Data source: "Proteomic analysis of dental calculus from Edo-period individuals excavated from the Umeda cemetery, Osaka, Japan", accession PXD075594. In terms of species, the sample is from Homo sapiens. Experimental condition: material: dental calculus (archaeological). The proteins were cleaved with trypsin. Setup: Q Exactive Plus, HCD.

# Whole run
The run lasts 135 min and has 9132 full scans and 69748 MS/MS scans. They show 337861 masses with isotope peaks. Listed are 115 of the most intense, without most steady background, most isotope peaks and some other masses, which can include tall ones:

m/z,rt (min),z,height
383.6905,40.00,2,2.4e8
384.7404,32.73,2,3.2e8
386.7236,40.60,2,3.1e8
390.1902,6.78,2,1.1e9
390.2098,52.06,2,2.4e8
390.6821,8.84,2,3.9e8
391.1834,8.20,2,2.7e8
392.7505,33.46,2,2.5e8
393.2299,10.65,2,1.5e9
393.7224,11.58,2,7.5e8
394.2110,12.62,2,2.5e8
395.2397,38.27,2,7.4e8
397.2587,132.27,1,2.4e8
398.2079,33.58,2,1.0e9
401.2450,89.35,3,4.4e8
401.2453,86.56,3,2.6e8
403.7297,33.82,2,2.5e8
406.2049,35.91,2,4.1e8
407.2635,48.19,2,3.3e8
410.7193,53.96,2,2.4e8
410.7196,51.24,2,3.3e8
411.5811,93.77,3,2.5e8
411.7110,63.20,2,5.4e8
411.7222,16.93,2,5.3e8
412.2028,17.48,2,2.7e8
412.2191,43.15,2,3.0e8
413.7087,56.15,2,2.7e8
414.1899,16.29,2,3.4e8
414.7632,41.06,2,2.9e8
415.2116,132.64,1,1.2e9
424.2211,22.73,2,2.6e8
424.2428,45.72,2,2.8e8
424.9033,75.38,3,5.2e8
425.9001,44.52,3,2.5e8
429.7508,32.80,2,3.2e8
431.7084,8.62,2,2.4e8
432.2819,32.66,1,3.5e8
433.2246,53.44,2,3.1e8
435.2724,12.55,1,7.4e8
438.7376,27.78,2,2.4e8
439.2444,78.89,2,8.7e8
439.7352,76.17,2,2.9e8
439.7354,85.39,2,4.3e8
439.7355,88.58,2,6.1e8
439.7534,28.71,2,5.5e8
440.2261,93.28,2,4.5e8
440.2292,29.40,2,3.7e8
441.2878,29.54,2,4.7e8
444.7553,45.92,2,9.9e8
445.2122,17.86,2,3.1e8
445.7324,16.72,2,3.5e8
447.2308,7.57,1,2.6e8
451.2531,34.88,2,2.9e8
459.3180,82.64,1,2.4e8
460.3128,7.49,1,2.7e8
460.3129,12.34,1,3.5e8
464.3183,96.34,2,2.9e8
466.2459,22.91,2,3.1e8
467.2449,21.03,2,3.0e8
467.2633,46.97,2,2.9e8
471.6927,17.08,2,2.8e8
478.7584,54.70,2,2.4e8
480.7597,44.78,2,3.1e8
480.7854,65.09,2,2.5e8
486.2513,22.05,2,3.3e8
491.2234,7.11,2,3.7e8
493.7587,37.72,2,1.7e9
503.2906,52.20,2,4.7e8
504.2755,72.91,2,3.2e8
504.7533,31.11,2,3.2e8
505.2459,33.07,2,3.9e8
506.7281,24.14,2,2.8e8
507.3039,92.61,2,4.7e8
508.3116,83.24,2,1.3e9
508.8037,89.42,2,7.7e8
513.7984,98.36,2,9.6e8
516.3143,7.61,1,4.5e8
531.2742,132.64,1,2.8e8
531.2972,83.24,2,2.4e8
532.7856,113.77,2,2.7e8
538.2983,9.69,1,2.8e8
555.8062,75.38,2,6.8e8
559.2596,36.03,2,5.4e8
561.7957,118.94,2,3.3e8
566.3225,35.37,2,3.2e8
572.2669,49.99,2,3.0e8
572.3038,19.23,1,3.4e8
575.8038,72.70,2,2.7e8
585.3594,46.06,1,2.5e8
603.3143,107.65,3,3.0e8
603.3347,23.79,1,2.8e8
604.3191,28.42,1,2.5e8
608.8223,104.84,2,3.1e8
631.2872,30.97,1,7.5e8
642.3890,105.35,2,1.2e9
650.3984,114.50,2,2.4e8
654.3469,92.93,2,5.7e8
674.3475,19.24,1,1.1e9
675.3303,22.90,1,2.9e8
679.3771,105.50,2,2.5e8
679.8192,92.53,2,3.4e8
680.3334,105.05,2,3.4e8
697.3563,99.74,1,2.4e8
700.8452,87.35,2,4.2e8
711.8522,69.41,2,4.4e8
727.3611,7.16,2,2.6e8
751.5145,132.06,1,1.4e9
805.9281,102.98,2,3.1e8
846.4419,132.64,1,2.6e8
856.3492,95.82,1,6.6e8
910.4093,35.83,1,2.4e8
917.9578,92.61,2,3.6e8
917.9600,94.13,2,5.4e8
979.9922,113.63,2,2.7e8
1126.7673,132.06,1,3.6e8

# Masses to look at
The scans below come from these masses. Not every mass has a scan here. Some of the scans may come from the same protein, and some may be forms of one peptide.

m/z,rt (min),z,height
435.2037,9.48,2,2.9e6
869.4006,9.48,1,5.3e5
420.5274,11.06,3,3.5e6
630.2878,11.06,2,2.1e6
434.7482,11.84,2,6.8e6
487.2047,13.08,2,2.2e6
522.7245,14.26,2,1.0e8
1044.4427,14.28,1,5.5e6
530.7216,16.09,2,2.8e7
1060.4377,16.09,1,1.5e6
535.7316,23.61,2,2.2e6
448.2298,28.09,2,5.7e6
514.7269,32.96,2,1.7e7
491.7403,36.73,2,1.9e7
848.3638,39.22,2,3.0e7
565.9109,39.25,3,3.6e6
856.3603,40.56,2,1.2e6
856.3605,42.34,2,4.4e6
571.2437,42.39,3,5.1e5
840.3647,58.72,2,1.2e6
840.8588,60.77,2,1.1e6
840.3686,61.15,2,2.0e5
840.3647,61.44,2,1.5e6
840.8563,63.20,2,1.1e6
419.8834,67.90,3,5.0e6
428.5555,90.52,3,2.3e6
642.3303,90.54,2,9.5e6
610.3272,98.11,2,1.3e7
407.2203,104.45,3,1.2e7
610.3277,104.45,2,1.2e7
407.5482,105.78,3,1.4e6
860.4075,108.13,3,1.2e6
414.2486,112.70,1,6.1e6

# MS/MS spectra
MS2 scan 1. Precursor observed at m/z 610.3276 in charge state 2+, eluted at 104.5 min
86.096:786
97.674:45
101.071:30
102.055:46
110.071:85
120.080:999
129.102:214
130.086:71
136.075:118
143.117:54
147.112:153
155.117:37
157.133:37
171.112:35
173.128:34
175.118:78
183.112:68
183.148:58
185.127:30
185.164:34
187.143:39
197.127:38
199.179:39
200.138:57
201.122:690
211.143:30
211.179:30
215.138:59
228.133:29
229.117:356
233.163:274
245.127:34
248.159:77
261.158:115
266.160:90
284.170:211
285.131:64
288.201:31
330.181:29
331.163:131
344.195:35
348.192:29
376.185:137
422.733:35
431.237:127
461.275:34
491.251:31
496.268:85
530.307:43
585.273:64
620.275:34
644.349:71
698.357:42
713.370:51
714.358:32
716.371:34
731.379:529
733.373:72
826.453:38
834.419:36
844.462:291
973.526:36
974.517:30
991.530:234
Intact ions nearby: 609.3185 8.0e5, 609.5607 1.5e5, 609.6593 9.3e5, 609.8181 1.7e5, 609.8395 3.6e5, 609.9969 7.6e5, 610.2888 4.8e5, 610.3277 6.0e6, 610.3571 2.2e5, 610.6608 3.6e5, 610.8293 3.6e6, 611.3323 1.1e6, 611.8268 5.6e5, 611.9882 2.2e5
What each peak is: 147.112 (y1 +K), 284.170 (y2 +H), 431.237 (y3 +F), 530.307 (y4 +V), 644.349 (y5 +N), 731.379 (y6 +S), 844.462 (y7 +L), 422.733 (y7 2+), 991.530 (y8 +F), 496.268 (y8 2+), 229.117 (b2 +N(+0.98)L), 376.185 (b3 +F), 129.102 (y1-H2O), 130.086 (y1-NH3), 266.160 (y2-H2O), 713.370 (y6-H2O), 714.358 (y6-NH3), 826.453 (y7-H2O), 973.526 (y8-H2O), 201.122 (a2), 348.192 (a3), 233.163 (internal-LF-CO), 261.158 (internal-LF), 285.131 (internal-FH), 461.275 (internal-LFLS), 86.096 (immonium L/I), 110.071 (immonium H), 120.080 (immonium F)
Assignment: N(+0.98)LFLSNVFHK, probability 98%
Source protein: Serpin B10 (SERPINB10, P48595)

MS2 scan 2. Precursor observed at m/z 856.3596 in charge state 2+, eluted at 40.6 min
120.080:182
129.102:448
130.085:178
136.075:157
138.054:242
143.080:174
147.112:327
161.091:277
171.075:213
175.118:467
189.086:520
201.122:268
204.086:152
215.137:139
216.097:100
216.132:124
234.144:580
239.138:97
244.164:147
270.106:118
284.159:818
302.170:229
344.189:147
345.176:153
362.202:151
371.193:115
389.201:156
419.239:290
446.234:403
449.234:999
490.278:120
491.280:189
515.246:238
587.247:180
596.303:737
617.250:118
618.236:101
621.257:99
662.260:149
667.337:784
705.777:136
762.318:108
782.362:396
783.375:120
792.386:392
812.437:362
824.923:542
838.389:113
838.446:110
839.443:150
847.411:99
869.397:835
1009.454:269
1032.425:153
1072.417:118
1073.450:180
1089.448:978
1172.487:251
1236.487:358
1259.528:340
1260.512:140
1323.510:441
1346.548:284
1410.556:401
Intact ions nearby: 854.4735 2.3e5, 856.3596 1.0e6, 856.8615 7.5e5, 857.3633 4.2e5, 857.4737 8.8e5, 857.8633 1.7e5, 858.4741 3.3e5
What each peak is: 147.112 (y1 +K), 234.144 (y2 +S), 362.202 (y3 +Q), 449.234 (y4 +S), 596.303 (y5 +F), 667.337 (y6 +A), 782.362 (y7 +D), 869.397 (y8 +S), 1032.425 (y9 +M(+31.99)), 1089.448 (y10 +G), 1236.487 (y11 +M(+15.99)), 1323.510 (y12 +S), 662.260 (y12 2+), 1410.556 (y13 +S), 705.777 (y13 2+), 762.318 (y14 2+ +L), 189.086 (b2 +ST), 302.170 (b3 +L), 389.201 (b4 +S), 129.102 (y1-H2O), 130.085 (y1-NH3), 216.132 (y2-H2O), 344.189 (y3-H2O), 345.176 (y3-NH3), 1072.417 (y10-NH3), 1172.487 (y11-CH4SO), 1346.548 (y13-CH4SO), 171.075 (b2-H2O), 284.159 (b3-H2O), 371.193 (b4-H2O), 161.091 (a2), 201.122 (internal-LS), 215.137 (internal-TL), 216.097 (internal-SQ), 120.080 (immonium F)
Assignment: STLSSM(+15.99)GM(+31.99)SDAFSQSK, probability 90%
Source protein: Serpin B10 (SERPINB10, P48595)

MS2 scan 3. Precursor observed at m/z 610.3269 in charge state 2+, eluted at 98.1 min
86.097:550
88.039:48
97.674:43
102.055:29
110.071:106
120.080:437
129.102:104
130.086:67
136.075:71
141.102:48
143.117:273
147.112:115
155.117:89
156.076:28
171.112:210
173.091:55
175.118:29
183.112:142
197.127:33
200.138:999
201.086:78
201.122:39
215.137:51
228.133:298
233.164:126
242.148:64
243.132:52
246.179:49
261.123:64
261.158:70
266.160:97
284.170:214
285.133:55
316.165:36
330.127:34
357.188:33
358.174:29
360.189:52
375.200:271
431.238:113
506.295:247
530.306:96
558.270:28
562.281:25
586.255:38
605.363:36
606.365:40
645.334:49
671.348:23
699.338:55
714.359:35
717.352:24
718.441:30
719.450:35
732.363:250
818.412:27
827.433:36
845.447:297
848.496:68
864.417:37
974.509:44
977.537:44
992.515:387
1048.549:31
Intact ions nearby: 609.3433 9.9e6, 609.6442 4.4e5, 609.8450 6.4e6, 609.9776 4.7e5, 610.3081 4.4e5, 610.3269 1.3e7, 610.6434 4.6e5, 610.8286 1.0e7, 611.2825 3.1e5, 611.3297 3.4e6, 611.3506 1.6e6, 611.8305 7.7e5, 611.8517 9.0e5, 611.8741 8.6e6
Same precursor as scan 1, but 6 min earlier. A modification may sit on another residue here, which would move the fragments between the two sites. Recurring here: scan 1's y1, y2, y3 and y4.
What each peak is: 147.112 (y1 +K), 284.170 (y2 +H), 431.238 (y3 +F), 530.306 (y4 +V), 645.334 (y5 +N(+0.98)), 732.363 (y6 +S), 845.447 (y7 +L), 992.515 (y8 +F), 228.133 (b2 +NL), 375.200 (b3 +F), 129.102 (y1-H2O), 130.086 (y1-NH3), 266.160 (y2-H2O), 714.359 (y6-H2O), 827.433 (y7-H2O), 974.509 (y8-H2O), 357.188 (b3-H2O), 358.174 (b3-NH3), 200.138 (a2), 183.112 (internal-LS-H2O), 201.122 (internal-LS), 233.164 (internal-LF-CO), 261.158 (internal-LF), 285.133 (internal-FH), 86.097 (immonium L/I), 110.071 (immonium H), 120.080 (immonium F)
Assignment: NLFLSN(+0.98)VFHK, probability 99%
Source protein: Serpin B10 (SERPINB10, P48595)

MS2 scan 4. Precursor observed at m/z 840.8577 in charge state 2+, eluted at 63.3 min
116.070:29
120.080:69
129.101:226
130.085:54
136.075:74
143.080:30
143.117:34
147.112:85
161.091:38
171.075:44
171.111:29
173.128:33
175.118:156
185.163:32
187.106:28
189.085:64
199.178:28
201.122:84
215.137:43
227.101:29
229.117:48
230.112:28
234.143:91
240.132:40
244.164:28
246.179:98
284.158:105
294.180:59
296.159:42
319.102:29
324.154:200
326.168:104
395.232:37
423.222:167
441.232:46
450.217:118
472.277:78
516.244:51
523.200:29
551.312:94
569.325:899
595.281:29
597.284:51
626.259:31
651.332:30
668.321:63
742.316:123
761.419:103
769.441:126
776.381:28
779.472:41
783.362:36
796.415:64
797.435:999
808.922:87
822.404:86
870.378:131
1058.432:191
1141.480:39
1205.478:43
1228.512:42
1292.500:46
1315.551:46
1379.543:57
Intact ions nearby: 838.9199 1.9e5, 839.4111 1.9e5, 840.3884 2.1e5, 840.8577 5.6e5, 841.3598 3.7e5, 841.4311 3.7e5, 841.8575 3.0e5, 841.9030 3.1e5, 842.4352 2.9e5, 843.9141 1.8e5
Compared with scan 2, the neutral mass is about 31.00 Da lighter. The peaks in common include scan 2's b2, y1 and y2. Moved by the same mass: that scan's y10 to 1058.432, y11 to 1205.478, y12 to 1292.500, y13 to 1379.543.
What each peak is: 147.112 (y1 +K), 234.143 (y2 +S), 450.217 (y4 +SQ(+0.98)), 597.284 (y5 +F), 668.321 (y6 +A), 870.378 (y8 +SD), 1058.432 (y10 +GM), 1205.478 (y11 +M(+15.99)), 1292.500 (y12 +S), 1379.543 (y13 +S), 189.085 (b2 +ST), 129.101 (y1-H2O), 130.085 (y1-NH3), 1141.480 (y11-CH4SO), 1228.512 (y12-CH4SO), 171.075 (b2-H2O), 284.158 (b3-H2O), 161.091 (a2), 120.080 (immonium F)
Assignment: STLSSM(+15.99)GMSDAFSQ(+0.98)SK, probability 95%
Source protein: Serpin B10 (SERPINB10, P48595)

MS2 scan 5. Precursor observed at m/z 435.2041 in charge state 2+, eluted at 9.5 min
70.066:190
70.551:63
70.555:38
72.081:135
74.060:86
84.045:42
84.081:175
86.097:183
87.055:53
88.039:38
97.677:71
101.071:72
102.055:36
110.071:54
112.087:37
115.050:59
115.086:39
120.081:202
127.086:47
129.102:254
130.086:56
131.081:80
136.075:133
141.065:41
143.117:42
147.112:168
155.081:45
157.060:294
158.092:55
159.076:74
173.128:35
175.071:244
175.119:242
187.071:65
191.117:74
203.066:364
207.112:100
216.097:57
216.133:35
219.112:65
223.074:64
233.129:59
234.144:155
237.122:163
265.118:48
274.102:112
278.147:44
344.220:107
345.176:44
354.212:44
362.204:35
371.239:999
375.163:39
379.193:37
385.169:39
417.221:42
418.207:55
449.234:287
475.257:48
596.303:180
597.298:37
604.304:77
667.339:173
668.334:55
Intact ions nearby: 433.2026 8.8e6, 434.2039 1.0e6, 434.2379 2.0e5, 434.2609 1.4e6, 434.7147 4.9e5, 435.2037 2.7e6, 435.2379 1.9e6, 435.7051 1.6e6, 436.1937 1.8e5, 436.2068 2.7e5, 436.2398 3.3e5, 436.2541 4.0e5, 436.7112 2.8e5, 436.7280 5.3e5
Compared with scan 2, this peptide measures about 842.31 Da lighter. Shared peaks include that scan's y1, y2, y3, y4, y5 and y6.
What each peak is: 147.112 (y1 +K), 234.144 (y2 +S), 362.204 (y3 +Q), 449.234 (y4 +S), 596.303 (y5 +F), 667.339 (y6 +A), 203.066 (b2 +SD), 274.102 (b3 +A), 129.102 (y1-H2O), 130.086 (y1-NH3), 216.133 (y2-H2O), 345.176 (y3-NH3), 175.071 (a2), 84.045 (immonium Q-NH3), 84.081 (immonium K-NH3), 88.039 (immonium D), 101.071 (immonium Q), 120.081 (immonium F)
Assignment: SDAFSQSK, probability 99%
Source protein: Serpin B10 (SERPINB10, P48595)

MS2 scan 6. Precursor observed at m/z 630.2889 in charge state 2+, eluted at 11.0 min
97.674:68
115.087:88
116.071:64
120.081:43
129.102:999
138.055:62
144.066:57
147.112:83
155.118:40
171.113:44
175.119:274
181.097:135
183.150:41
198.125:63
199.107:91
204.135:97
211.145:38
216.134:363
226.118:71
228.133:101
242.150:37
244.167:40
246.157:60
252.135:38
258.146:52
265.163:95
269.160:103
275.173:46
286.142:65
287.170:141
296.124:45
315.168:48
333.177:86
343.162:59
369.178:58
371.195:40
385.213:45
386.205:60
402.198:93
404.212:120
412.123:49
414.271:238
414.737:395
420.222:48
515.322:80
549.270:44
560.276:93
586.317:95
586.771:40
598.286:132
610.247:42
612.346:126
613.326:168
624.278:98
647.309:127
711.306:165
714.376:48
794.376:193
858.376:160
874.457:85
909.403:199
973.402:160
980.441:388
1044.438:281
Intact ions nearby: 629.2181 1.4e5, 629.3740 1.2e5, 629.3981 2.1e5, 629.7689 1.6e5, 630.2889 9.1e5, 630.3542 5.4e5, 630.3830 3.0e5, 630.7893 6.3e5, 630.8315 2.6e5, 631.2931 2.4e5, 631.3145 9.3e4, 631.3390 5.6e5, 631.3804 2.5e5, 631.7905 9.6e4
What each peak is: 175.119 (y1 +R), 246.157 (y2 +A), 420.222 (y4 +SS), 624.278 (y6 +GM(+15.99)), 711.306 (y7 +S), 858.376 (y8 +F), 973.402 (y9 +D), 1044.438 (y10 +A), 586.771 (y11 2+ +K), 216.134 (b2 +SK), 287.170 (b3 +A), 402.198 (b4 +D), 549.270 (b5 +F), 560.276 (y6-CH4SO), 647.309 (y7-CH4SO), 794.376 (y8-CH4SO), 909.403 (y9-CH4SO), 980.441 (y10-CH4SO), 198.125 (b2-H2O), 199.107 (b2-NH3), 269.160 (b3-H2O), 598.286 (prec-CH4SO 2+), 315.168 (internal-KAD), 120.081 (immonium F)
Assignment: SKADFSGM(+15.99)SSAR, probability 99%
Source protein: Serpin B10 (SERPINB10, P48595)

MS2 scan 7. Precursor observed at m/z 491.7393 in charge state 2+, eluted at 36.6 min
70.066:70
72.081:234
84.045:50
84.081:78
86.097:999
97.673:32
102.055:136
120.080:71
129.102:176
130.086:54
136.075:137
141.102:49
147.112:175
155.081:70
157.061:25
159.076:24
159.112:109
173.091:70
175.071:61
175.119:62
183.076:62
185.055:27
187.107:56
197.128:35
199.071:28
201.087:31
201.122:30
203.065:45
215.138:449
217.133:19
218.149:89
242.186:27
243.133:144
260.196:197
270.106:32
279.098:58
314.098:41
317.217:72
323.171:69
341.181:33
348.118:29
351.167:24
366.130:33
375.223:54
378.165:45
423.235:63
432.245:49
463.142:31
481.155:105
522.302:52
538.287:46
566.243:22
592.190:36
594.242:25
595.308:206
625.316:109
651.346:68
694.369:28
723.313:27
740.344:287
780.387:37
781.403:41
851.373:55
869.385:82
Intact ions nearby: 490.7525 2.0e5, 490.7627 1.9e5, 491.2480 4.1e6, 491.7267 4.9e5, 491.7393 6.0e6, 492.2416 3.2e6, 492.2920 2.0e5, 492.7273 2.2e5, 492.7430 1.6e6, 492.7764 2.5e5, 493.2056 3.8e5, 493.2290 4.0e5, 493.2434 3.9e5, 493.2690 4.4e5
What each peak is: 147.112 (y1 +K), 260.196 (y2 +L), 375.223 (y3 +D), 538.287 (y4 +Y), 625.316 (y5 +S), 740.344 (y6 +D), 869.385 (y7 +E), 243.133 (b2 +LE), 129.102 (y1-H2O), 130.086 (y1-NH3), 242.186 (y2-H2O), 723.313 (y6-NH3), 851.373 (y7-H2O), 215.138 (a2), 175.071 (internal-DS-CO), 185.055 (internal-DS-H2O), 203.065 (internal-DS), 279.098 (internal-YD), 348.118 (internal-DSY-H2O), 366.130 (internal-DSY), 481.155 (internal-DSYD), 84.045 (immonium E-H2O), 84.081 (immonium K-NH3), 86.097 (immonium L/I), 102.055 (immonium E), 136.075 (immonium Y)
Assignment: LEDSYDLK, probability 99%
Source protein: Serpin B10 (SERPINB10, P48595)

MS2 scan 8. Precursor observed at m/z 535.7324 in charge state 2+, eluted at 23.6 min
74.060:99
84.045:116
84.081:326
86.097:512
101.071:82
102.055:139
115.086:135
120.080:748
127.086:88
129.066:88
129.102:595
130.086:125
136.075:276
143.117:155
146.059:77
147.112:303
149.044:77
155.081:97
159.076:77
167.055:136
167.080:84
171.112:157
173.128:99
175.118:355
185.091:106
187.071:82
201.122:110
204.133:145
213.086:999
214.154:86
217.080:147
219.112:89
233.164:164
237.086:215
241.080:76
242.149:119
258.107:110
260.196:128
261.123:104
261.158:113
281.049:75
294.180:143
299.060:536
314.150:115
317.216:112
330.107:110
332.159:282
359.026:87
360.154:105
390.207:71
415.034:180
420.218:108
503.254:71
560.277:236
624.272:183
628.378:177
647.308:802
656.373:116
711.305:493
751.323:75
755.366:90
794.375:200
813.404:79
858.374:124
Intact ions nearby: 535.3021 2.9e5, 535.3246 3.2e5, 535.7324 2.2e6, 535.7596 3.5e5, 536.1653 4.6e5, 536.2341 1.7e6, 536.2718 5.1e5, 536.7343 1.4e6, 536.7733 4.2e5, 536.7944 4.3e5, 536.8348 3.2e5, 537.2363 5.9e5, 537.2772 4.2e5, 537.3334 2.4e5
Against scan 6, this peptide measures about 189.11 Da lighter. Shared peaks include scan 6's y1, y4, y6, y7 and y8. Moved by the same mass: that scan's b4 to 213.086 (b2 here), b5 to 360.154 (b3 here).
What each peak is: 175.118 (y1 +R), 420.218 (y4 +SSA), 624.272 (y6 +GM(+15.99)), 711.305 (y7 +S), 858.374 (y8 +F), 213.086 (b2 +(+26.02)-AD), 360.154 (b3 +F), 503.254 (y5-CH4SO), 560.277 (y6-CH4SO), 647.308 (y7-CH4SO), 794.375 (y8-CH4SO), 185.091 (a2), 332.159 (a3), 120.080 (immonium F)
Assignment: (+26.02)-ADFSGM(+15.99)SSAR, probability 85%
Source protein: Serpin B10 (SERPINB10, P48595)

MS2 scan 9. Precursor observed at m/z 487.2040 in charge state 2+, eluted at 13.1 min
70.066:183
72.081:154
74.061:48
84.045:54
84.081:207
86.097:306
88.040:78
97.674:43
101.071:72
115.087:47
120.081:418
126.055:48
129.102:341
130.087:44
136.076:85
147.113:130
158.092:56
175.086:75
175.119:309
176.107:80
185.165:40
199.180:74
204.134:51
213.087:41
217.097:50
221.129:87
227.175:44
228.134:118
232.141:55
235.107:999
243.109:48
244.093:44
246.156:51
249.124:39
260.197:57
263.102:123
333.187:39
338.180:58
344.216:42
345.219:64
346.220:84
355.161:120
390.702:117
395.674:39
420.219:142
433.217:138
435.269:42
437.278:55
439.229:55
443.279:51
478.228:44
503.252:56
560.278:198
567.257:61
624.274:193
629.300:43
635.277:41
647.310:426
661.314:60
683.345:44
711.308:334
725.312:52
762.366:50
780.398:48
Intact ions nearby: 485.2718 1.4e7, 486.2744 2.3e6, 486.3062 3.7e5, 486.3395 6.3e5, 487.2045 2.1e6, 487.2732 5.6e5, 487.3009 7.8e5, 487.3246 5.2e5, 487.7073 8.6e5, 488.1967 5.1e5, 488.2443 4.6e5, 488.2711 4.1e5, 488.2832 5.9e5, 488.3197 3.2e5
Relative to scan 6, this peptide measures about 286.17 Da lighter. Recurring here: that scan's y1, y2, y4, y6 and y7. Moved by the same mass: scan 6's b5 to 263.102 (b2 here).
What each peak is: 175.119 (y1 +R), 246.156 (y2 +A), 333.187 (y3 +S), 420.219 (y4 +S), 567.257 (y5 +M(+15.99)), 624.274 (y6 +G), 711.308 (y7 +S), 263.102 (b2 +DF), 158.092 (y1-NH3), 503.252 (y5-CH4SO), 560.278 (y6-CH4SO), 647.310 (y7-CH4SO), 88.040 (a1), 235.107 (a2), 120.081 (immonium F)
Assignment: DFSGM(+15.99)SSAR, probability 99%
Source protein: Serpin B10 (SERPINB10, P48595)

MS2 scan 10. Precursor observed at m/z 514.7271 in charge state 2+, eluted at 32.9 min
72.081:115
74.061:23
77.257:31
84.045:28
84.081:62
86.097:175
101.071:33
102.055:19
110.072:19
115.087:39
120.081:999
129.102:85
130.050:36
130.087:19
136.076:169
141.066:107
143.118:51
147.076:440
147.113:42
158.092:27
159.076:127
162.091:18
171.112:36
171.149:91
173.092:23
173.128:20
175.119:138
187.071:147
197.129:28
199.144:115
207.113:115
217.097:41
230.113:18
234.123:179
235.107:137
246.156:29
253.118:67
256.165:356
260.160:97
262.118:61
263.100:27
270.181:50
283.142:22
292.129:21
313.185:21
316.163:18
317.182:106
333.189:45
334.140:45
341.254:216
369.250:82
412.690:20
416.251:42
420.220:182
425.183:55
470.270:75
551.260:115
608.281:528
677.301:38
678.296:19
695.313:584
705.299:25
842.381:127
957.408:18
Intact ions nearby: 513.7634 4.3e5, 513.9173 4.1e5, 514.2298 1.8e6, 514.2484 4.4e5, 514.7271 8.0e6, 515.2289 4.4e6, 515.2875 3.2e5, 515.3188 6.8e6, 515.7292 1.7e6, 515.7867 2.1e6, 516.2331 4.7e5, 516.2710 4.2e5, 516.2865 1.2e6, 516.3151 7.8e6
Relative to scan 9, this peptide measures about 55.05 Da heavier. The peaks in common include that scan's y1, y2, y3 and y4.
What each peak is: 175.119 (y1 +R), 246.156 (y2 +A), 333.189 (y3 +S), 420.220 (y4 +S), 551.260 (y5 +M), 608.281 (y6 +G), 695.313 (y7 +S), 842.381 (y8 +F), 957.408 (y9 +D), 187.071 (b2 +AD), 334.140 (b3 +F), 158.092 (y1-NH3), 316.163 (y3-NH3), 677.301 (y7-H2O), 412.690 (y8-H2O 2+), 159.076 (a2), 207.113 (internal-FS-CO), 217.097 (internal-FS-H2O), 235.107 (internal-FS), 263.100 (internal-DF), 292.129 (internal-FSG), 120.081 (immonium F)
Assignment: ADFSGMSSAR, probability 99%
Source protein: Serpin B10 (SERPINB10, P48595)

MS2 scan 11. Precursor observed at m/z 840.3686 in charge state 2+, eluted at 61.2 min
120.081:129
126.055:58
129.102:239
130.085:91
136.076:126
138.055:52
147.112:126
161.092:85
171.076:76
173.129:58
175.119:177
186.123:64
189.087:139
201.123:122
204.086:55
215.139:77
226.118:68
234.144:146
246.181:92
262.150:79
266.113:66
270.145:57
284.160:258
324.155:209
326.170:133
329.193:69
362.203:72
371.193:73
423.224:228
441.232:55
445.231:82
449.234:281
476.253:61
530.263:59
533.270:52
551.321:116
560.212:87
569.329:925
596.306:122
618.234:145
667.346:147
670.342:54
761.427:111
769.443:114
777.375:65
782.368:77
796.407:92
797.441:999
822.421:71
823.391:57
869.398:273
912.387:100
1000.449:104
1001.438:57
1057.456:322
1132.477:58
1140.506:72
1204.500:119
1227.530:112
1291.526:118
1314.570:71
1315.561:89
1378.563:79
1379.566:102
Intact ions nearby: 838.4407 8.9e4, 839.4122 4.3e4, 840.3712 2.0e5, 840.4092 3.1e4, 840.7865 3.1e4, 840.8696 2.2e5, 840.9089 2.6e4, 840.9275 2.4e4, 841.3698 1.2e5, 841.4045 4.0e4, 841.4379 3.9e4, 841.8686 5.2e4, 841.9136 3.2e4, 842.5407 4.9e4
Relative to scan 4, this peptide measures about 0.98 Da lighter. The peaks in common include scan 4's b2, y1 and y2. Shifted by that mass: that scan's y4 to 449.234, y5 to 596.306, y6 to 667.346, y8 to 869.398, y10 to 1057.456.
What each peak is: 147.112 (y1 +K), 234.144 (y2 +S), 362.203 (y3 +Q), 449.234 (y4 +S), 596.306 (y5 +F), 667.346 (y6 +A), 782.368 (y7 +D), 869.398 (y8 +S), 1000.449 (y9 +M), 1057.456 (y10 +G), 1204.500 (y11 +M(+15.99)), 1291.526 (y12 +S), 1378.563 (y13 +S), 189.087 (b2 +ST), 129.102 (y1-H2O), 130.085 (y1-NH3), 1227.530 (y12-CH4SO), 1314.570 (y13-CH4SO), 171.076 (b2-H2O), 284.160 (b3-H2O), 371.193 (b4-H2O), 161.092 (a2), 120.081 (immonium F), 1379.566 (y13 M+1)
Assignment: STLSSM(+15.99)GMSDAFSQSK, probability 99%
Source protein: Serpin B10 (SERPINB10, P48595)

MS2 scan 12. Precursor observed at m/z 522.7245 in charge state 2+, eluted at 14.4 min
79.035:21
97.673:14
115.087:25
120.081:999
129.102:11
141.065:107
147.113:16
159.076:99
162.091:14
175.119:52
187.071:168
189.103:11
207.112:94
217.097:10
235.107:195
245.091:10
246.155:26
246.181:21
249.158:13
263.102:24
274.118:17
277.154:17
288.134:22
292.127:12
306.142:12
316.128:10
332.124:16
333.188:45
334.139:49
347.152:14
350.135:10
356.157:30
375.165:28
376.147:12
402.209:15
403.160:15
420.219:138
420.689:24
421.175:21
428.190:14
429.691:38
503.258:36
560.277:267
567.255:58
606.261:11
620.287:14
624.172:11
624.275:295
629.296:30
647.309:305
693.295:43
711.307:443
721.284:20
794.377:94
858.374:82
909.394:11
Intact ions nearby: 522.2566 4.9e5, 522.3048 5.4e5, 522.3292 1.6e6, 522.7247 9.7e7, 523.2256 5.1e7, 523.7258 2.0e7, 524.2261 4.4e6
Compared with scan 10, the neutral mass is about 15.99 Da heavier. Recurring here: scan 10's b2, b3, y1, y2, y3 and y4. Shifted by that mass: that scan's y5 to 567.255, y6 to 624.275, y7 to 711.307, y8 to 858.374.
What each peak is: 175.119 (y1 +R), 246.155 (y2 +A), 333.188 (y3 +S), 420.219 (y4 +S), 567.255 (y5 +M(+15.99)), 624.275 (y6 +G), 711.307 (y7 +S), 356.157 (y7 2+), 858.374 (y8 +F), 429.691 (y8 2+), 187.071 (b2 +AD), 334.139 (b3 +F), 421.175 (b4 +S), 402.209 (y4-H2O), 503.258 (y5-CH4SO), 560.277 (y6-CH4SO), 606.261 (y6-H2O), 647.309 (y7-CH4SO), 693.295 (y7-H2O), 347.152 (y7-H2O 2+), 794.377 (y8-CH4SO), 420.689 (y8-H2O 2+), 316.128 (b3-H2O), 403.160 (b4-H2O), 159.076 (a2), 306.142 (a3), 207.112 (internal-FS-CO), 217.097 (internal-FS-H2O), 235.107 (internal-FS), 263.102 (internal-DF), 274.118 (internal-FSG-H2O), 292.127 (internal-FSG), 332.124 (internal-DFS-H2O), 350.135 (internal-DFS), 120.081 (immonium F)
Assignment: ADFSGM(+15.99)SSAR, probability 99%
Source protein: Serpin B10 (SERPINB10, P48595)

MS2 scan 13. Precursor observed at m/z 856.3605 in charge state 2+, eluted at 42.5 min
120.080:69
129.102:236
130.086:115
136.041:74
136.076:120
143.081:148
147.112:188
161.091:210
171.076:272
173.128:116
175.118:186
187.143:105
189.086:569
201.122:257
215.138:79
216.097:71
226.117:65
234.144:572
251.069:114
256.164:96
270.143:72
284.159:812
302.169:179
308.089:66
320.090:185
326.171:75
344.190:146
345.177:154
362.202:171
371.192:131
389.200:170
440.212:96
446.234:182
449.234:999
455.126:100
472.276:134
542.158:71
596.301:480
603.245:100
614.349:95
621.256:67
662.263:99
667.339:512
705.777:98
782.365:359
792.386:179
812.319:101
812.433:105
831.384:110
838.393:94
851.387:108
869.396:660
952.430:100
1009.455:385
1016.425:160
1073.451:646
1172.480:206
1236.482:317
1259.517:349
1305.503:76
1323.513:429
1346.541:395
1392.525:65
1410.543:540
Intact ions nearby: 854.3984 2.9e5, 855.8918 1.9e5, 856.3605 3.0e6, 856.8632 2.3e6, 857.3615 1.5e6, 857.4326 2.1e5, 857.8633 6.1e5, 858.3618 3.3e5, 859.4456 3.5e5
The same precursor as scan 2, but 2 min later. A modification may sit on another residue here, which would move the fragments between the two sites. The peaks in common include scan 2's y6, y7, y8, y11, y12, y12 2+, y13 and y13 2+.
What each peak is: 147.112 (y1 +K), 234.144 (y2 +S), 362.202 (y3 +Q), 449.234 (y4 +S), 596.301 (y5 +F), 667.339 (y6 +A), 782.365 (y7 +D), 869.396 (y8 +S), 1016.425 (y9 +M(+15.99)), 1073.451 (y10 +G), 1236.482 (y11 +M(+31.99)), 1323.513 (y12 +S), 662.263 (y12 2+), 1410.543 (y13 +S), 705.777 (y13 2+), 189.086 (b2 +ST), 302.169 (b3 +L), 389.200 (b4 +S), 129.102 (y1-H2O), 130.086 (y1-NH3), 344.190 (y3-H2O), 345.177 (y3-NH3), 851.387 (y8-H2O), 952.430 (y9-CH4SO), 1009.455 (y10-CH4SO), 1172.480 (y11-CH4SO), 1259.517 (y12-CH4SO), 1305.503 (y12-H2O), 1346.541 (y13-CH4SO), 1392.525 (y13-H2O), 171.076 (b2-H2O), 284.159 (b3-H2O), 371.192 (b4-H2O), 621.256 (b6-H2O), 161.091 (a2), 173.128 (internal-LS-CO), 187.143 (internal-TL-CO), 201.122 (internal-LS), 215.138 (internal-TL), 216.097 (internal-SQ), 251.069 (internal-SM(+31.99)), 308.089 (internal-SM(+31.99)G), 455.126 (internal-SM(+31.99)GM(+15.99)), 120.080 (immonium F)
Assignment: STLSSM(+31.99)GM(+15.99)SDAFSQSK, probability 90%
Source protein: Serpin B10 (SERPINB10, P48595)

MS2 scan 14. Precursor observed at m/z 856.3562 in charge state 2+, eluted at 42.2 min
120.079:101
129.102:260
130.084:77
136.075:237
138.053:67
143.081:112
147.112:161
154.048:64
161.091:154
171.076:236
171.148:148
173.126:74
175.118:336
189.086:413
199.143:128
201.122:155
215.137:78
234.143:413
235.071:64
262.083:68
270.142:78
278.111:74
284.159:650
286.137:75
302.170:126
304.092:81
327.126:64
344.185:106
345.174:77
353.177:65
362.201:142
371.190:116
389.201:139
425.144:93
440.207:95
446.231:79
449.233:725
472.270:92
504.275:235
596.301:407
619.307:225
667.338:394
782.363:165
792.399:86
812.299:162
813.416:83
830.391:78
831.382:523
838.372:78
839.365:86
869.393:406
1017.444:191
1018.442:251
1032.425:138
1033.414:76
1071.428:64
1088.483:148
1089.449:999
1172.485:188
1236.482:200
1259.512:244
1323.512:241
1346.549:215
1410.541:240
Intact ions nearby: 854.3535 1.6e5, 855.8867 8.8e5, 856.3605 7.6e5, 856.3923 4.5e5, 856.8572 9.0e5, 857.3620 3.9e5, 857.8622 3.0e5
The same precursor as scan 2, but 2 min later. Recurring here: that scan's y6, y7, y8, y9, y10, y11, y12 and y13.
What each peak is: 147.112 (y1 +K), 234.143 (y2 +S), 362.201 (y3 +Q), 449.233 (y4 +S), 596.301 (y5 +F), 667.338 (y6 +A), 782.363 (y7 +D), 869.393 (y8 +S), 1032.425 (y9 +M(+31.99)), 1089.449 (y10 +G), 1236.482 (y11 +M(+15.99)), 1323.512 (y12 +S), 1410.541 (y13 +S), 189.086 (b2 +ST), 302.170 (b3 +L), 389.201 (b4 +S), 129.102 (y1-H2O), 130.084 (y1-NH3), 345.174 (y3-NH3), 1071.428 (y10-H2O), 1172.485 (y11-CH4SO), 1259.512 (y12-CH4SO), 1346.549 (y13-CH4SO), 171.076 (b2-H2O), 284.159 (b3-H2O), 371.190 (b4-H2O), 161.091 (a2), 173.126 (internal-LS-CO), 201.122 (internal-LS), 215.137 (internal-TL), 235.071 (internal-SM(+15.99)), 120.079 (immonium F)
Assignment: STLSSM(+15.99)GM(+31.99)SDAFSQSK, probability 90%
Source protein: Serpin B10 (SERPINB10, P48595)

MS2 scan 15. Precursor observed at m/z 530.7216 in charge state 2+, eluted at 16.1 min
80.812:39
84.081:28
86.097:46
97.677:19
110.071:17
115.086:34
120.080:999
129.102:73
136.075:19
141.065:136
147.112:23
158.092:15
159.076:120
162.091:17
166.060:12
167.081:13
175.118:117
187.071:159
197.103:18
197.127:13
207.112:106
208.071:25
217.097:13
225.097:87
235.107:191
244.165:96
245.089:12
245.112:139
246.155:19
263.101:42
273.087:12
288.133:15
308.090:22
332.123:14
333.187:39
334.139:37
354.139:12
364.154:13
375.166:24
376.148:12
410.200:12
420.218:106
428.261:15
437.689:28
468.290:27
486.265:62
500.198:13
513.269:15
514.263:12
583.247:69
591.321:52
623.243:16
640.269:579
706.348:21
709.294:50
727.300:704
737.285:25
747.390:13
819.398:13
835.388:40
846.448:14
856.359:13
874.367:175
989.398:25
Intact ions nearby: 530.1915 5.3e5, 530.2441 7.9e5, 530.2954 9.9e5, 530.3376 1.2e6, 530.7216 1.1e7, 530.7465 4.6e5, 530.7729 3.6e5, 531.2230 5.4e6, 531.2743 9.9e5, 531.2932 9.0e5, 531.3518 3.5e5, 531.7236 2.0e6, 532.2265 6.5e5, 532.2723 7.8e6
Compared with scan 10, the neutral mass is about 31.99 Da heavier. The peaks in common include that scan's b2, b3, y1, y2, y3 and y4. Shifted by that mass: that scan's y5 to 583.247, y6 to 640.269, y7 to 727.300, y8 to 874.367, y9 to 989.398.
What each peak is: 175.118 (y1 +R), 246.155 (y2 +A), 333.187 (y3 +S), 420.218 (y4 +S), 583.247 (y5 +M(+31.99)), 640.269 (y6 +G), 727.300 (y7 +S), 364.154 (y7 2+), 874.367 (y8 +F), 437.689 (y8 2+), 989.398 (y9 +D), 187.071 (b2 +AD), 334.139 (b3 +F), 158.092 (y1-NH3), 623.243 (y6-NH3), 709.294 (y7-H2O), 856.359 (y8-H2O), 159.076 (a2), 207.112 (internal-FS-CO), 217.097 (internal-FS-H2O), 235.107 (internal-FS), 263.101 (internal-DF), 308.090 (internal-SGM(+31.99)), 120.080 (immonium F)
Assignment: ADFSGM(+31.99)SSAR, probability 90%
Source protein: Serpin B10 (SERPINB10, P48595)

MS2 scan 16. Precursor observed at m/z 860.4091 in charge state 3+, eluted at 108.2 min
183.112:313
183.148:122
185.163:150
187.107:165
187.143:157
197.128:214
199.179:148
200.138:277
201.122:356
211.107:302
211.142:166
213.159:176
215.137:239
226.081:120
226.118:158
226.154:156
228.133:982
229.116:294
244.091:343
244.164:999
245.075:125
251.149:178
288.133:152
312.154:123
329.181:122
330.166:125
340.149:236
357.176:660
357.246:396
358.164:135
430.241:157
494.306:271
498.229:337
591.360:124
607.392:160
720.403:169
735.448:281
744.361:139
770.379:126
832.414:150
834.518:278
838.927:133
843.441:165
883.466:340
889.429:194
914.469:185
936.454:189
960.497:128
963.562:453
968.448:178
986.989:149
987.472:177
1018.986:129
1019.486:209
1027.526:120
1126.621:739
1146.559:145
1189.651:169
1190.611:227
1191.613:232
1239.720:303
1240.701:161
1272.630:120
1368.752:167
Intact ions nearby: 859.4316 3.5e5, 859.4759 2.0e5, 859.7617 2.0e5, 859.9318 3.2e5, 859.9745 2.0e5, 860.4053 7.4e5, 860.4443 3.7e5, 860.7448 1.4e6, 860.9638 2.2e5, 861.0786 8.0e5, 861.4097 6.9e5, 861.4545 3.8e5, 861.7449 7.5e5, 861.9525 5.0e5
What each peak is: 244.164 (y2 +PK), 357.246 (y3 +L), 494.306 (y4 +H), 607.392 (y5 +L), 735.448 (y6 +Q), 834.518 (y7 +V), 963.562 (y8 +E), 1126.621 (y9 +Y), 1239.720 (y10 +L), 1368.752 (y11 +E), 889.429 (y14 2+ +DM(+15.99)M(+15.99)), 968.448 (y16 2+ +SA), 1018.986 (y17 2+ +T), 228.133 (b2 +LN), 357.176 (b3 +E), 226.154 (y2-H2O), 986.989 (y17-CH4SO 2+), 211.107 (b2-NH3), 340.149 (b3-NH3), 200.138 (a2), 329.181 (a3), 183.148 (internal-LP-CO), 201.122 (internal-EV-CO), 211.142 (internal-LP), 226.081 (internal-NE-H2O), 229.116 (internal-EV), 244.091 (internal-NE), 251.149 (internal-LH), 288.133 (internal-WT), 1019.486 (y17 2+ M+1)
Assignment: LNEWTSADM(+15.99)M(+15.99)ELYEVQLHLPK, probability 99%
Source protein: Serpin B10 (SERPINB10, P48595)

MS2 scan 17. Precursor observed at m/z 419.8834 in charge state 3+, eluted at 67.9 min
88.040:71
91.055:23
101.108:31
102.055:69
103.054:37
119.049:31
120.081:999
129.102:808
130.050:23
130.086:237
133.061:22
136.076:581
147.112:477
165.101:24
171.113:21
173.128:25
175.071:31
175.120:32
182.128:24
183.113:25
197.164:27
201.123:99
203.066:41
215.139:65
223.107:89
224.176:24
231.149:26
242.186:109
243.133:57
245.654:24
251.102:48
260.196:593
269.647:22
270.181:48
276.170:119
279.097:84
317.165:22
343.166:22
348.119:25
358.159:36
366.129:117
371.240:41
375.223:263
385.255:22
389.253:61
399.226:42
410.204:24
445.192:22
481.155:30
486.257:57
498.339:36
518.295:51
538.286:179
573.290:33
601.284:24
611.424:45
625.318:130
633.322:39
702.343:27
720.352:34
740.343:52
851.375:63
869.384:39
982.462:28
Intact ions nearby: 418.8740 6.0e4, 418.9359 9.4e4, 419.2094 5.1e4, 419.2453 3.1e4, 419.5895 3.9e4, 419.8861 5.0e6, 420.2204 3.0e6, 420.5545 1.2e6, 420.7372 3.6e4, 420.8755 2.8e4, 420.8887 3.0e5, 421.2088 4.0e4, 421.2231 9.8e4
Against scan 7, this peptide measures about 275.16 Da heavier. Recurring here: scan 7's y1, y2, y3, y4, y5, y6 and y7. Moved by the same mass: scan 7's b2 to 518.295 (b4 here).
What each peak is: 147.112 (y1 +K), 260.196 (y2 +L), 375.223 (y3 +D), 538.286 (y4 +Y), 269.647 (y4 2+), 625.318 (y5 +S), 740.343 (y6 +D), 869.384 (y7 +E), 982.462 (y8 +L), 276.170 (b2 +FK), 389.253 (b3 +L), 518.295 (b4 +E), 633.322 (b5 +D), 317.165 (b5 2+), 720.352 (b6 +S), 129.102 (y1-H2O), 130.086 (y1-NH3), 242.186 (y2-H2O), 851.375 (y7-H2O), 371.240 (b3-H2O), 702.343 (b6-H2O), 175.071 (internal-DS-CO), 203.066 (internal-DS), 215.139 (internal-LE-CO), 223.107 (internal-SY-CO), 243.133 (internal-LE), 251.102 (internal-SY), 279.097 (internal-YD), 348.119 (internal-DSY-H2O), 358.159 (internal-LED), 366.129 (internal-DSY), 445.192 (internal-LEDS), 481.155 (internal-DSYD), 486.257 (internal-KLED), 88.040 (immonium D), 101.108 (immonium K), 102.055 (immonium E), 120.081 (immonium F), 136.076 (immonium Y)
Assignment: FKLEDSYDLK, probability 99%
Source protein: Serpin B10 (SERPINB10, P48595)

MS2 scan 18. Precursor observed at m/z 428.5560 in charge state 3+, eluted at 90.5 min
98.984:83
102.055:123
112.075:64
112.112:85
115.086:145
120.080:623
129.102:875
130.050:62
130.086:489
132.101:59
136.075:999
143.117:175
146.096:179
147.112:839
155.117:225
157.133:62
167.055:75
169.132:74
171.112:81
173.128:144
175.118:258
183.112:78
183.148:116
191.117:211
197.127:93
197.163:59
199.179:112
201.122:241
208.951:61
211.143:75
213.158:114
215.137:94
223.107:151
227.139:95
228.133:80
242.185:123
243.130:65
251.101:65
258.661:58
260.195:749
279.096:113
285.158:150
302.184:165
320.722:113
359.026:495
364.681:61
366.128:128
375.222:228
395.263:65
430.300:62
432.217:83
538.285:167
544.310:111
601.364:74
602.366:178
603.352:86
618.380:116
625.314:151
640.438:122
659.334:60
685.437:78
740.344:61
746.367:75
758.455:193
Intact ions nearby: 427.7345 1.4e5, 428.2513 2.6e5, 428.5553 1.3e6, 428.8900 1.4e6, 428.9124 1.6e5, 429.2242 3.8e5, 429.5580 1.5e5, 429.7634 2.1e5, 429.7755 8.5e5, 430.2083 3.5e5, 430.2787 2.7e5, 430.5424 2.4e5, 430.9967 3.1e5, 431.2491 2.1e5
Relative to scan 17, this peptide measures about 26.02 Da heavier. Shared peaks include that scan's y1, y2, y3, y4, y5 and y6. Moved by the same mass: that scan's b2 to 302.184, b4 to 544.310, b5 to 659.334, b6 to 746.367.
What each peak is: 147.112 (y1 +K), 260.195 (y2 +L), 375.222 (y3 +D), 538.285 (y4 +Y), 625.314 (y5 +S), 740.344 (y6 +D), 302.184 (b2 +(+26.02)-FK), 544.310 (b4 +LE), 659.334 (b5 +D), 746.367 (b6 +S), 129.102 (y1-H2O), 130.086 (y1-NH3), 242.185 (y2-H2O), 285.158 (b2-NH3), 364.681 (b6-H2O 2+), 146.096 (a1), 215.137 (internal-LE-CO), 223.107 (internal-SY-CO), 243.130 (internal-LE), 251.101 (internal-SY), 279.096 (internal-YD), 366.128 (internal-DSY), 102.055 (immonium E), 120.080 (immonium F), 136.075 (immonium Y)
Assignment: (+26.02)-FKLEDSYDLK, probability 85%
Source protein: Serpin B10 (SERPINB10, P48595)

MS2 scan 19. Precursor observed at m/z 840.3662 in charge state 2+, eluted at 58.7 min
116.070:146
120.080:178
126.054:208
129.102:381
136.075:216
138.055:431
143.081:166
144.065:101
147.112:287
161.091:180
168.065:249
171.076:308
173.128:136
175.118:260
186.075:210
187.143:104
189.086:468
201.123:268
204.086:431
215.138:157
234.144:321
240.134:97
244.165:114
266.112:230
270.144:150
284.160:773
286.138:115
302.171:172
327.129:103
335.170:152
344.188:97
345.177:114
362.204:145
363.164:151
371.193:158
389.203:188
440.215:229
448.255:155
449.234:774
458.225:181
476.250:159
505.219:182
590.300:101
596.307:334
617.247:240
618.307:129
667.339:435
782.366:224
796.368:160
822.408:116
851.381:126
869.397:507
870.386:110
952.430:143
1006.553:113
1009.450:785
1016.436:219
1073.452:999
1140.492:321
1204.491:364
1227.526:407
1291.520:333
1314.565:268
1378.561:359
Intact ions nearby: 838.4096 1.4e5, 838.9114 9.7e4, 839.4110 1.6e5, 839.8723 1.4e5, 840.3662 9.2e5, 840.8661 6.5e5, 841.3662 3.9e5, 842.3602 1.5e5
Same precursor as scan 11, but 2 min earlier. A modification may sit on another residue here, which would move the fragments between the two sites. Recurring here: that scan's y4, y5, y6, y7, y8, y11, y12 and y13.
What each peak is: 147.112 (y1 +K), 234.144 (y2 +S), 362.204 (y3 +Q), 449.234 (y4 +S), 596.307 (y5 +F), 667.339 (y6 +A), 782.366 (y7 +D), 869.397 (y8 +S), 1016.436 (y9 +M(+15.99)), 1073.452 (y10 +G), 1204.491 (y11 +M), 1291.520 (y12 +S), 1378.561 (y13 +S), 189.086 (b2 +ST), 302.171 (b3 +L), 389.203 (b4 +S), 129.102 (y1-H2O), 344.188 (y3-H2O), 345.177 (y3-NH3), 851.381 (y8-H2O), 952.430 (y9-CH4SO), 1009.450 (y10-CH4SO), 1140.492 (y11-CH4SO), 1227.526 (y12-CH4SO), 1314.565 (y13-CH4SO), 171.076 (b2-H2O), 284.160 (b3-H2O), 371.193 (b4-H2O), 458.225 (b5-H2O), 161.091 (a2), 173.128 (internal-LS-CO), 187.143 (internal-TL-CO), 201.123 (internal-LS), 215.138 (internal-TL), 363.164 (internal-FSQ), 120.080 (immonium F)
Assignment: STLSSMGM(+15.99)SDAFSQSK, probability 99%
Source protein: Serpin B10 (SERPINB10, P48595)

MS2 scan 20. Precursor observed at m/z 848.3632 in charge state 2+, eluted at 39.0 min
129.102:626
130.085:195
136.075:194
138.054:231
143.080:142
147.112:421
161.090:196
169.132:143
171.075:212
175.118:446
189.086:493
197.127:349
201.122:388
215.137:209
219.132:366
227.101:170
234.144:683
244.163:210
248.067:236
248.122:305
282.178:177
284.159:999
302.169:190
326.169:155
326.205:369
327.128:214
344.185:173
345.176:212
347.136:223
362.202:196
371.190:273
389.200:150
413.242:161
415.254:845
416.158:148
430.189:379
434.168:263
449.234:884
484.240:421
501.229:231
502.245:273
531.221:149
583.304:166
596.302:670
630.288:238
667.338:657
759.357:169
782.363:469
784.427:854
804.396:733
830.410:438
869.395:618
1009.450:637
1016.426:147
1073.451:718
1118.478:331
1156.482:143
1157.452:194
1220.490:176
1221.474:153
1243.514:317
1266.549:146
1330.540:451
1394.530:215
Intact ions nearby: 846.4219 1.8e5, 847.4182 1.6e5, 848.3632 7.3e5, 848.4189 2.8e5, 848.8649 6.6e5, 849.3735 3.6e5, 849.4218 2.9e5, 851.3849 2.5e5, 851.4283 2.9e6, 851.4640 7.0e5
Against scan 11, the neutral mass is about 15.99 Da heavier. Shared peaks include scan 11's y1, y2, y3, y4, y5, y6, y7 and y8. Moved by the same mass: that scan's y9 to 1016.426, y10 to 1073.451, y11 to 1220.490.
What each peak is: 147.112 (y1 +K), 234.144 (y2 +S), 362.202 (y3 +Q), 449.234 (y4 +S), 596.302 (y5 +F), 667.338 (y6 +A), 782.363 (y7 +D), 869.395 (y8 +S), 1016.426 (y9 +M(+15.99)), 1073.451 (y10 +G), 1220.490 (y11 +M(+15.99)), 189.086 (b2 +ST), 302.169 (b3 +L), 389.200 (b4 +S), 129.102 (y1-H2O), 130.085 (y1-NH3), 345.176 (y3-NH3), 1009.450 (y10-CH4SO), 1156.482 (y11-CH4SO), 1243.514 (y12-CH4SO), 171.075 (b2-H2O), 284.159 (b3-H2O), 371.190 (b4-H2O), 161.090 (a2)
Assignment: STLSSM(+15.99)GM(+15.99)SDAFSQSK, probability 99%
Source protein: Serpin B10 (SERPINB10, P48595)

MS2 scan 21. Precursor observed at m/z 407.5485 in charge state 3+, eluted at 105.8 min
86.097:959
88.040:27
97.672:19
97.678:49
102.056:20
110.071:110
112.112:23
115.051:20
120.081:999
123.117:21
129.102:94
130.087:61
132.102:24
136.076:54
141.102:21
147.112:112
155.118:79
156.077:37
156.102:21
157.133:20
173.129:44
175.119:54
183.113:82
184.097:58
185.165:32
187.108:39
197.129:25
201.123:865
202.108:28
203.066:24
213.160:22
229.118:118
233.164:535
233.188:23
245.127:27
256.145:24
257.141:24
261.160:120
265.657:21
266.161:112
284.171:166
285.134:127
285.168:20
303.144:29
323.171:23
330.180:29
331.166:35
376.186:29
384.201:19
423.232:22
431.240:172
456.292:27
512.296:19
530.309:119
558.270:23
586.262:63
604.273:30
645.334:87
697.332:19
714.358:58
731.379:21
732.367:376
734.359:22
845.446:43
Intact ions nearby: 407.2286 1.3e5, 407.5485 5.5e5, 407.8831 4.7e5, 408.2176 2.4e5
Relative to scan 1, this peptide measures about 0.98 Da heavier. The peaks in common include that scan's b2, b3, y1, y2, y3 and y4. Shifted by that mass, divided by the ion's charge: that scan's y5 to 645.334, y6 to 732.367, y7 to 845.446, y7 2+ to 423.232.
What each peak is: 147.112 (y1 +K), 284.171 (y2 +H), 431.240 (y3 +F), 530.309 (y4 +V), 265.657 (y4 2+), 645.334 (y5 +N(+0.98)), 323.171 (y5 2+), 732.367 (y6 +S), 845.446 (y7 +L), 423.232 (y7 2+), 229.118 (b2 +N(+0.98)L), 376.186 (b3 +F), 129.102 (y1-H2O), 130.087 (y1-NH3), 266.161 (y2-H2O), 512.296 (y4-H2O), 257.141 (y4-NH3 2+), 714.358 (y6-H2O), 88.040 (a1), 201.123 (a2), 203.066 (internal-SN(+0.98)), 233.164 (internal-LF-CO), 261.160 (internal-LF), 285.134 (internal-FH), 384.201 (internal-VFH), 86.097 (immonium L/I), 110.071 (immonium H), 120.081 (immonium F)
Assignment: N(+0.98)LFLSN(+0.98)VFHK, probability 95%
Source protein: Serpin B10 (SERPINB10, P48595)

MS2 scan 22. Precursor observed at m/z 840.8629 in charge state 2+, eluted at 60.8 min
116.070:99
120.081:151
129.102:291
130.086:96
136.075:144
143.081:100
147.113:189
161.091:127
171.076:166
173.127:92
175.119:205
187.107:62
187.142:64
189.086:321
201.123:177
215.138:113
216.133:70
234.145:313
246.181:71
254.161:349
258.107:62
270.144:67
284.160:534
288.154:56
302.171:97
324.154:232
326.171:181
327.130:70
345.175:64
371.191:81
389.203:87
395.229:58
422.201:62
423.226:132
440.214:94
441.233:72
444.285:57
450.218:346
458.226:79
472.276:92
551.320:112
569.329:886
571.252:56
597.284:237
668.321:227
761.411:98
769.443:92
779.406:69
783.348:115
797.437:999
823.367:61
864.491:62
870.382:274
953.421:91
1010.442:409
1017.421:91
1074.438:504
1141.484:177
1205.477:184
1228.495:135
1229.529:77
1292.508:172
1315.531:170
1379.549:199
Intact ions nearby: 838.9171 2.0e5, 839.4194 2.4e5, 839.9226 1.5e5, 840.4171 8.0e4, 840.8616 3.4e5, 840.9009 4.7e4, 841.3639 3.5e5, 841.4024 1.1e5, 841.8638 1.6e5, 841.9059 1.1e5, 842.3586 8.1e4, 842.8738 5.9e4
The same precursor as scan 4, but 2 min earlier. A modification may sit on another residue here, which would move the fragments between the two sites. The peaks in common include that scan's y2, y4, y5, y6, y8, y11, y12 and y13.
What each peak is: 147.113 (y1 +K), 234.145 (y2 +S), 450.218 (y4 +SQ(+0.98)), 597.284 (y5 +F), 668.321 (y6 +A), 783.348 (y7 +D), 870.382 (y8 +S), 1017.421 (y9 +M(+15.99)), 1074.438 (y10 +G), 1205.477 (y11 +M), 1292.508 (y12 +S), 1379.549 (y13 +S), 189.086 (b2 +ST), 302.171 (b3 +L), 389.203 (b4 +S), 129.102 (y1-H2O), 130.086 (y1-NH3), 216.133 (y2-H2O), 345.175 (y3-H2O), 953.421 (y9-CH4SO), 1010.442 (y10-CH4SO), 1141.484 (y11-CH4SO), 171.076 (b2-H2O), 284.160 (b3-H2O), 371.191 (b4-H2O), 458.226 (b5-H2O), 161.091 (a2), 173.127 (internal-LS-CO), 187.142 (internal-TL-CO), 201.123 (internal-LS), 215.138 (internal-TL), 270.144 (internal-LSS-H2O), 288.154 (internal-LSS), 120.081 (immonium F)
Assignment: STLSSMGM(+15.99)SDAFSQ(+0.98)SK, probability 98%
Source protein: Serpin B10 (SERPINB10, P48595)

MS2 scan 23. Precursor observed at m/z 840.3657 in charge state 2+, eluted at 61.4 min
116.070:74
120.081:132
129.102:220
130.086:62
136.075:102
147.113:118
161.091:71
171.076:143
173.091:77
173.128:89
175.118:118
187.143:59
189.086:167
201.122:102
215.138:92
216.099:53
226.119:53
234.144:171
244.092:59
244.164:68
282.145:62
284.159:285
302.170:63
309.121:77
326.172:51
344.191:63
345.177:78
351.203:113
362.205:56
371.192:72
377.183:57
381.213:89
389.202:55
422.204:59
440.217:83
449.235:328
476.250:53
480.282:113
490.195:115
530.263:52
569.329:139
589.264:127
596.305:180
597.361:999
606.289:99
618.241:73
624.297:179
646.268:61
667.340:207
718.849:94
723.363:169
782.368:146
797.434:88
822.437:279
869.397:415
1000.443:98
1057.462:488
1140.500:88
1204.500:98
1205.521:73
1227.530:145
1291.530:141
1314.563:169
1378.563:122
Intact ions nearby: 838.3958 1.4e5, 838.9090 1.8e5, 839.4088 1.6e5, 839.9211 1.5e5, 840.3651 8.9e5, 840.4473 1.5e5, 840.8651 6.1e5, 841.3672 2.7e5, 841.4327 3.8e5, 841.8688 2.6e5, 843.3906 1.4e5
Same precursor as scan 19, but 3 min later. A modification may sit on another residue here, which would move the fragments between the two sites. Shared peaks include scan 19's y4, y5, y6, y7, y8, y11, y12 and y13.
What each peak is: 147.113 (y1 +K), 234.144 (y2 +S), 362.205 (y3 +Q), 449.235 (y4 +S), 596.305 (y5 +F), 667.340 (y6 +A), 782.368 (y7 +D), 869.397 (y8 +S), 1000.443 (y9 +M), 1057.462 (y10 +G), 1204.500 (y11 +M(+15.99)), 1291.530 (y12 +S), 646.268 (y12 2+), 1378.563 (y13 +S), 189.086 (b2 +ST), 302.170 (b3 +L), 389.202 (b4 +S), 129.102 (y1-H2O), 130.086 (y1-NH3), 344.191 (y3-H2O), 345.177 (y3-NH3), 1140.500 (y11-CH4SO), 1227.530 (y12-CH4SO), 1314.563 (y13-CH4SO), 171.076 (b2-H2O), 284.159 (b3-H2O), 371.192 (b4-H2O), 161.091 (a2), 173.128 (internal-LS-CO), 187.143 (internal-TL-CO), 201.122 (internal-LS), 215.138 (internal-TL), 216.099 (internal-SQ), 120.081 (immonium F)
Assignment: STLSSM(+15.99)GMSDAFSQSK, probability 99%
Source protein: Serpin B10 (SERPINB10, P48595)

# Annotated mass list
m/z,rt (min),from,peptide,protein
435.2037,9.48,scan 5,SDAFSQSK,SERPINB10
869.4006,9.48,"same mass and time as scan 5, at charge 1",SDAFSQSK,SERPINB10
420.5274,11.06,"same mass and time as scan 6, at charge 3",SKADFSGM(+15.99)SSAR,SERPINB10
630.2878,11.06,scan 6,SKADFSGM(+15.99)SSAR,SERPINB10
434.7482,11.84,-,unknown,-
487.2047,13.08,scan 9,DFSGM(+15.99)SSAR,SERPINB10
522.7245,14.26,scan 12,ADFSGM(+15.99)SSAR,SERPINB10
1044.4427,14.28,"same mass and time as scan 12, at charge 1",ADFSGM(+15.99)SSAR,SERPINB10
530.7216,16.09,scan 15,ADFSGM(+31.99)SSAR,SERPINB10
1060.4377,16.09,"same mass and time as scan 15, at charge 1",ADFSGM(+31.99)SSAR,SERPINB10
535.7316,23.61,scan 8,(+26.02)-ADFSGM(+15.99)SSAR,SERPINB10
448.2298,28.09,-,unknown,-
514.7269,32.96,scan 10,ADFSGMSSAR,SERPINB10
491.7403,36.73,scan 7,LEDSYDLK,SERPINB10
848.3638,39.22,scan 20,STLSSM(+15.99)GM(+15.99)SDAFSQSK,SERPINB10
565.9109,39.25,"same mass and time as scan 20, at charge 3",STLSSM(+15.99)GM(+15.99)SDAFSQSK,SERPINB10
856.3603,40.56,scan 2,STLSSM(+15.99)GM(+31.99)SDAFSQSK,SERPINB10
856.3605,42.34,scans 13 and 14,STLSSM(+31.99)GM(+15.99)SDAFSQSK,SERPINB10
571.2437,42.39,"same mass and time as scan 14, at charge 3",STLSSM(+15.99)GM(+31.99)SDAFSQSK,SERPINB10
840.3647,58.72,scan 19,STLSSMGM(+15.99)SDAFSQSK,SERPINB10
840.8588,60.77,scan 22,STLSSMGM(+15.99)SDAFSQ(+0.98)SK,SERPINB10
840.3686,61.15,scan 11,STLSSM(+15.99)GMSDAFSQSK,SERPINB10
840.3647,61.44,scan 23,STLSSM(+15.99)GMSDAFSQSK,SERPINB10
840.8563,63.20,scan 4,STLSSM(+15.99)GMSDAFSQ(+0.98)SK,SERPINB10
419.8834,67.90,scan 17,FKLEDSYDLK,SERPINB10
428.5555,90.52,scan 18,(+26.02)-FKLEDSYDLK,SERPINB10
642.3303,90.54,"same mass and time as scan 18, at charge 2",(+26.02)-FKLEDSYDLK,SERPINB10
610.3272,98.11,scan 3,NLFLSN(+0.98)VFHK,SERPINB10
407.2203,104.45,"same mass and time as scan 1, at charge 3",N(+0.98)LFLSNVFHK,SERPINB10
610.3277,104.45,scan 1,N(+0.98)LFLSNVFHK,SERPINB10
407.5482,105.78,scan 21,N(+0.98)LFLSN(+0.98)VFHK,SERPINB10
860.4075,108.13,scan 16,LNEWTSADM(+15.99)M(+15.99)ELYEVQLHLPK,SERPINB10
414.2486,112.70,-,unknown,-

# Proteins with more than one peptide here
- Scans 1, 2, 3, 4, 5, 6, 7, 8, 9, 10, 11, 12, 13, 14, 15, 16, 17, 18, 19, 20, 21, 22 and 23: 9 peptides of Serpin B10 (SERPINB10, P48595). These scans cover residues 273-339 of its 397 residues.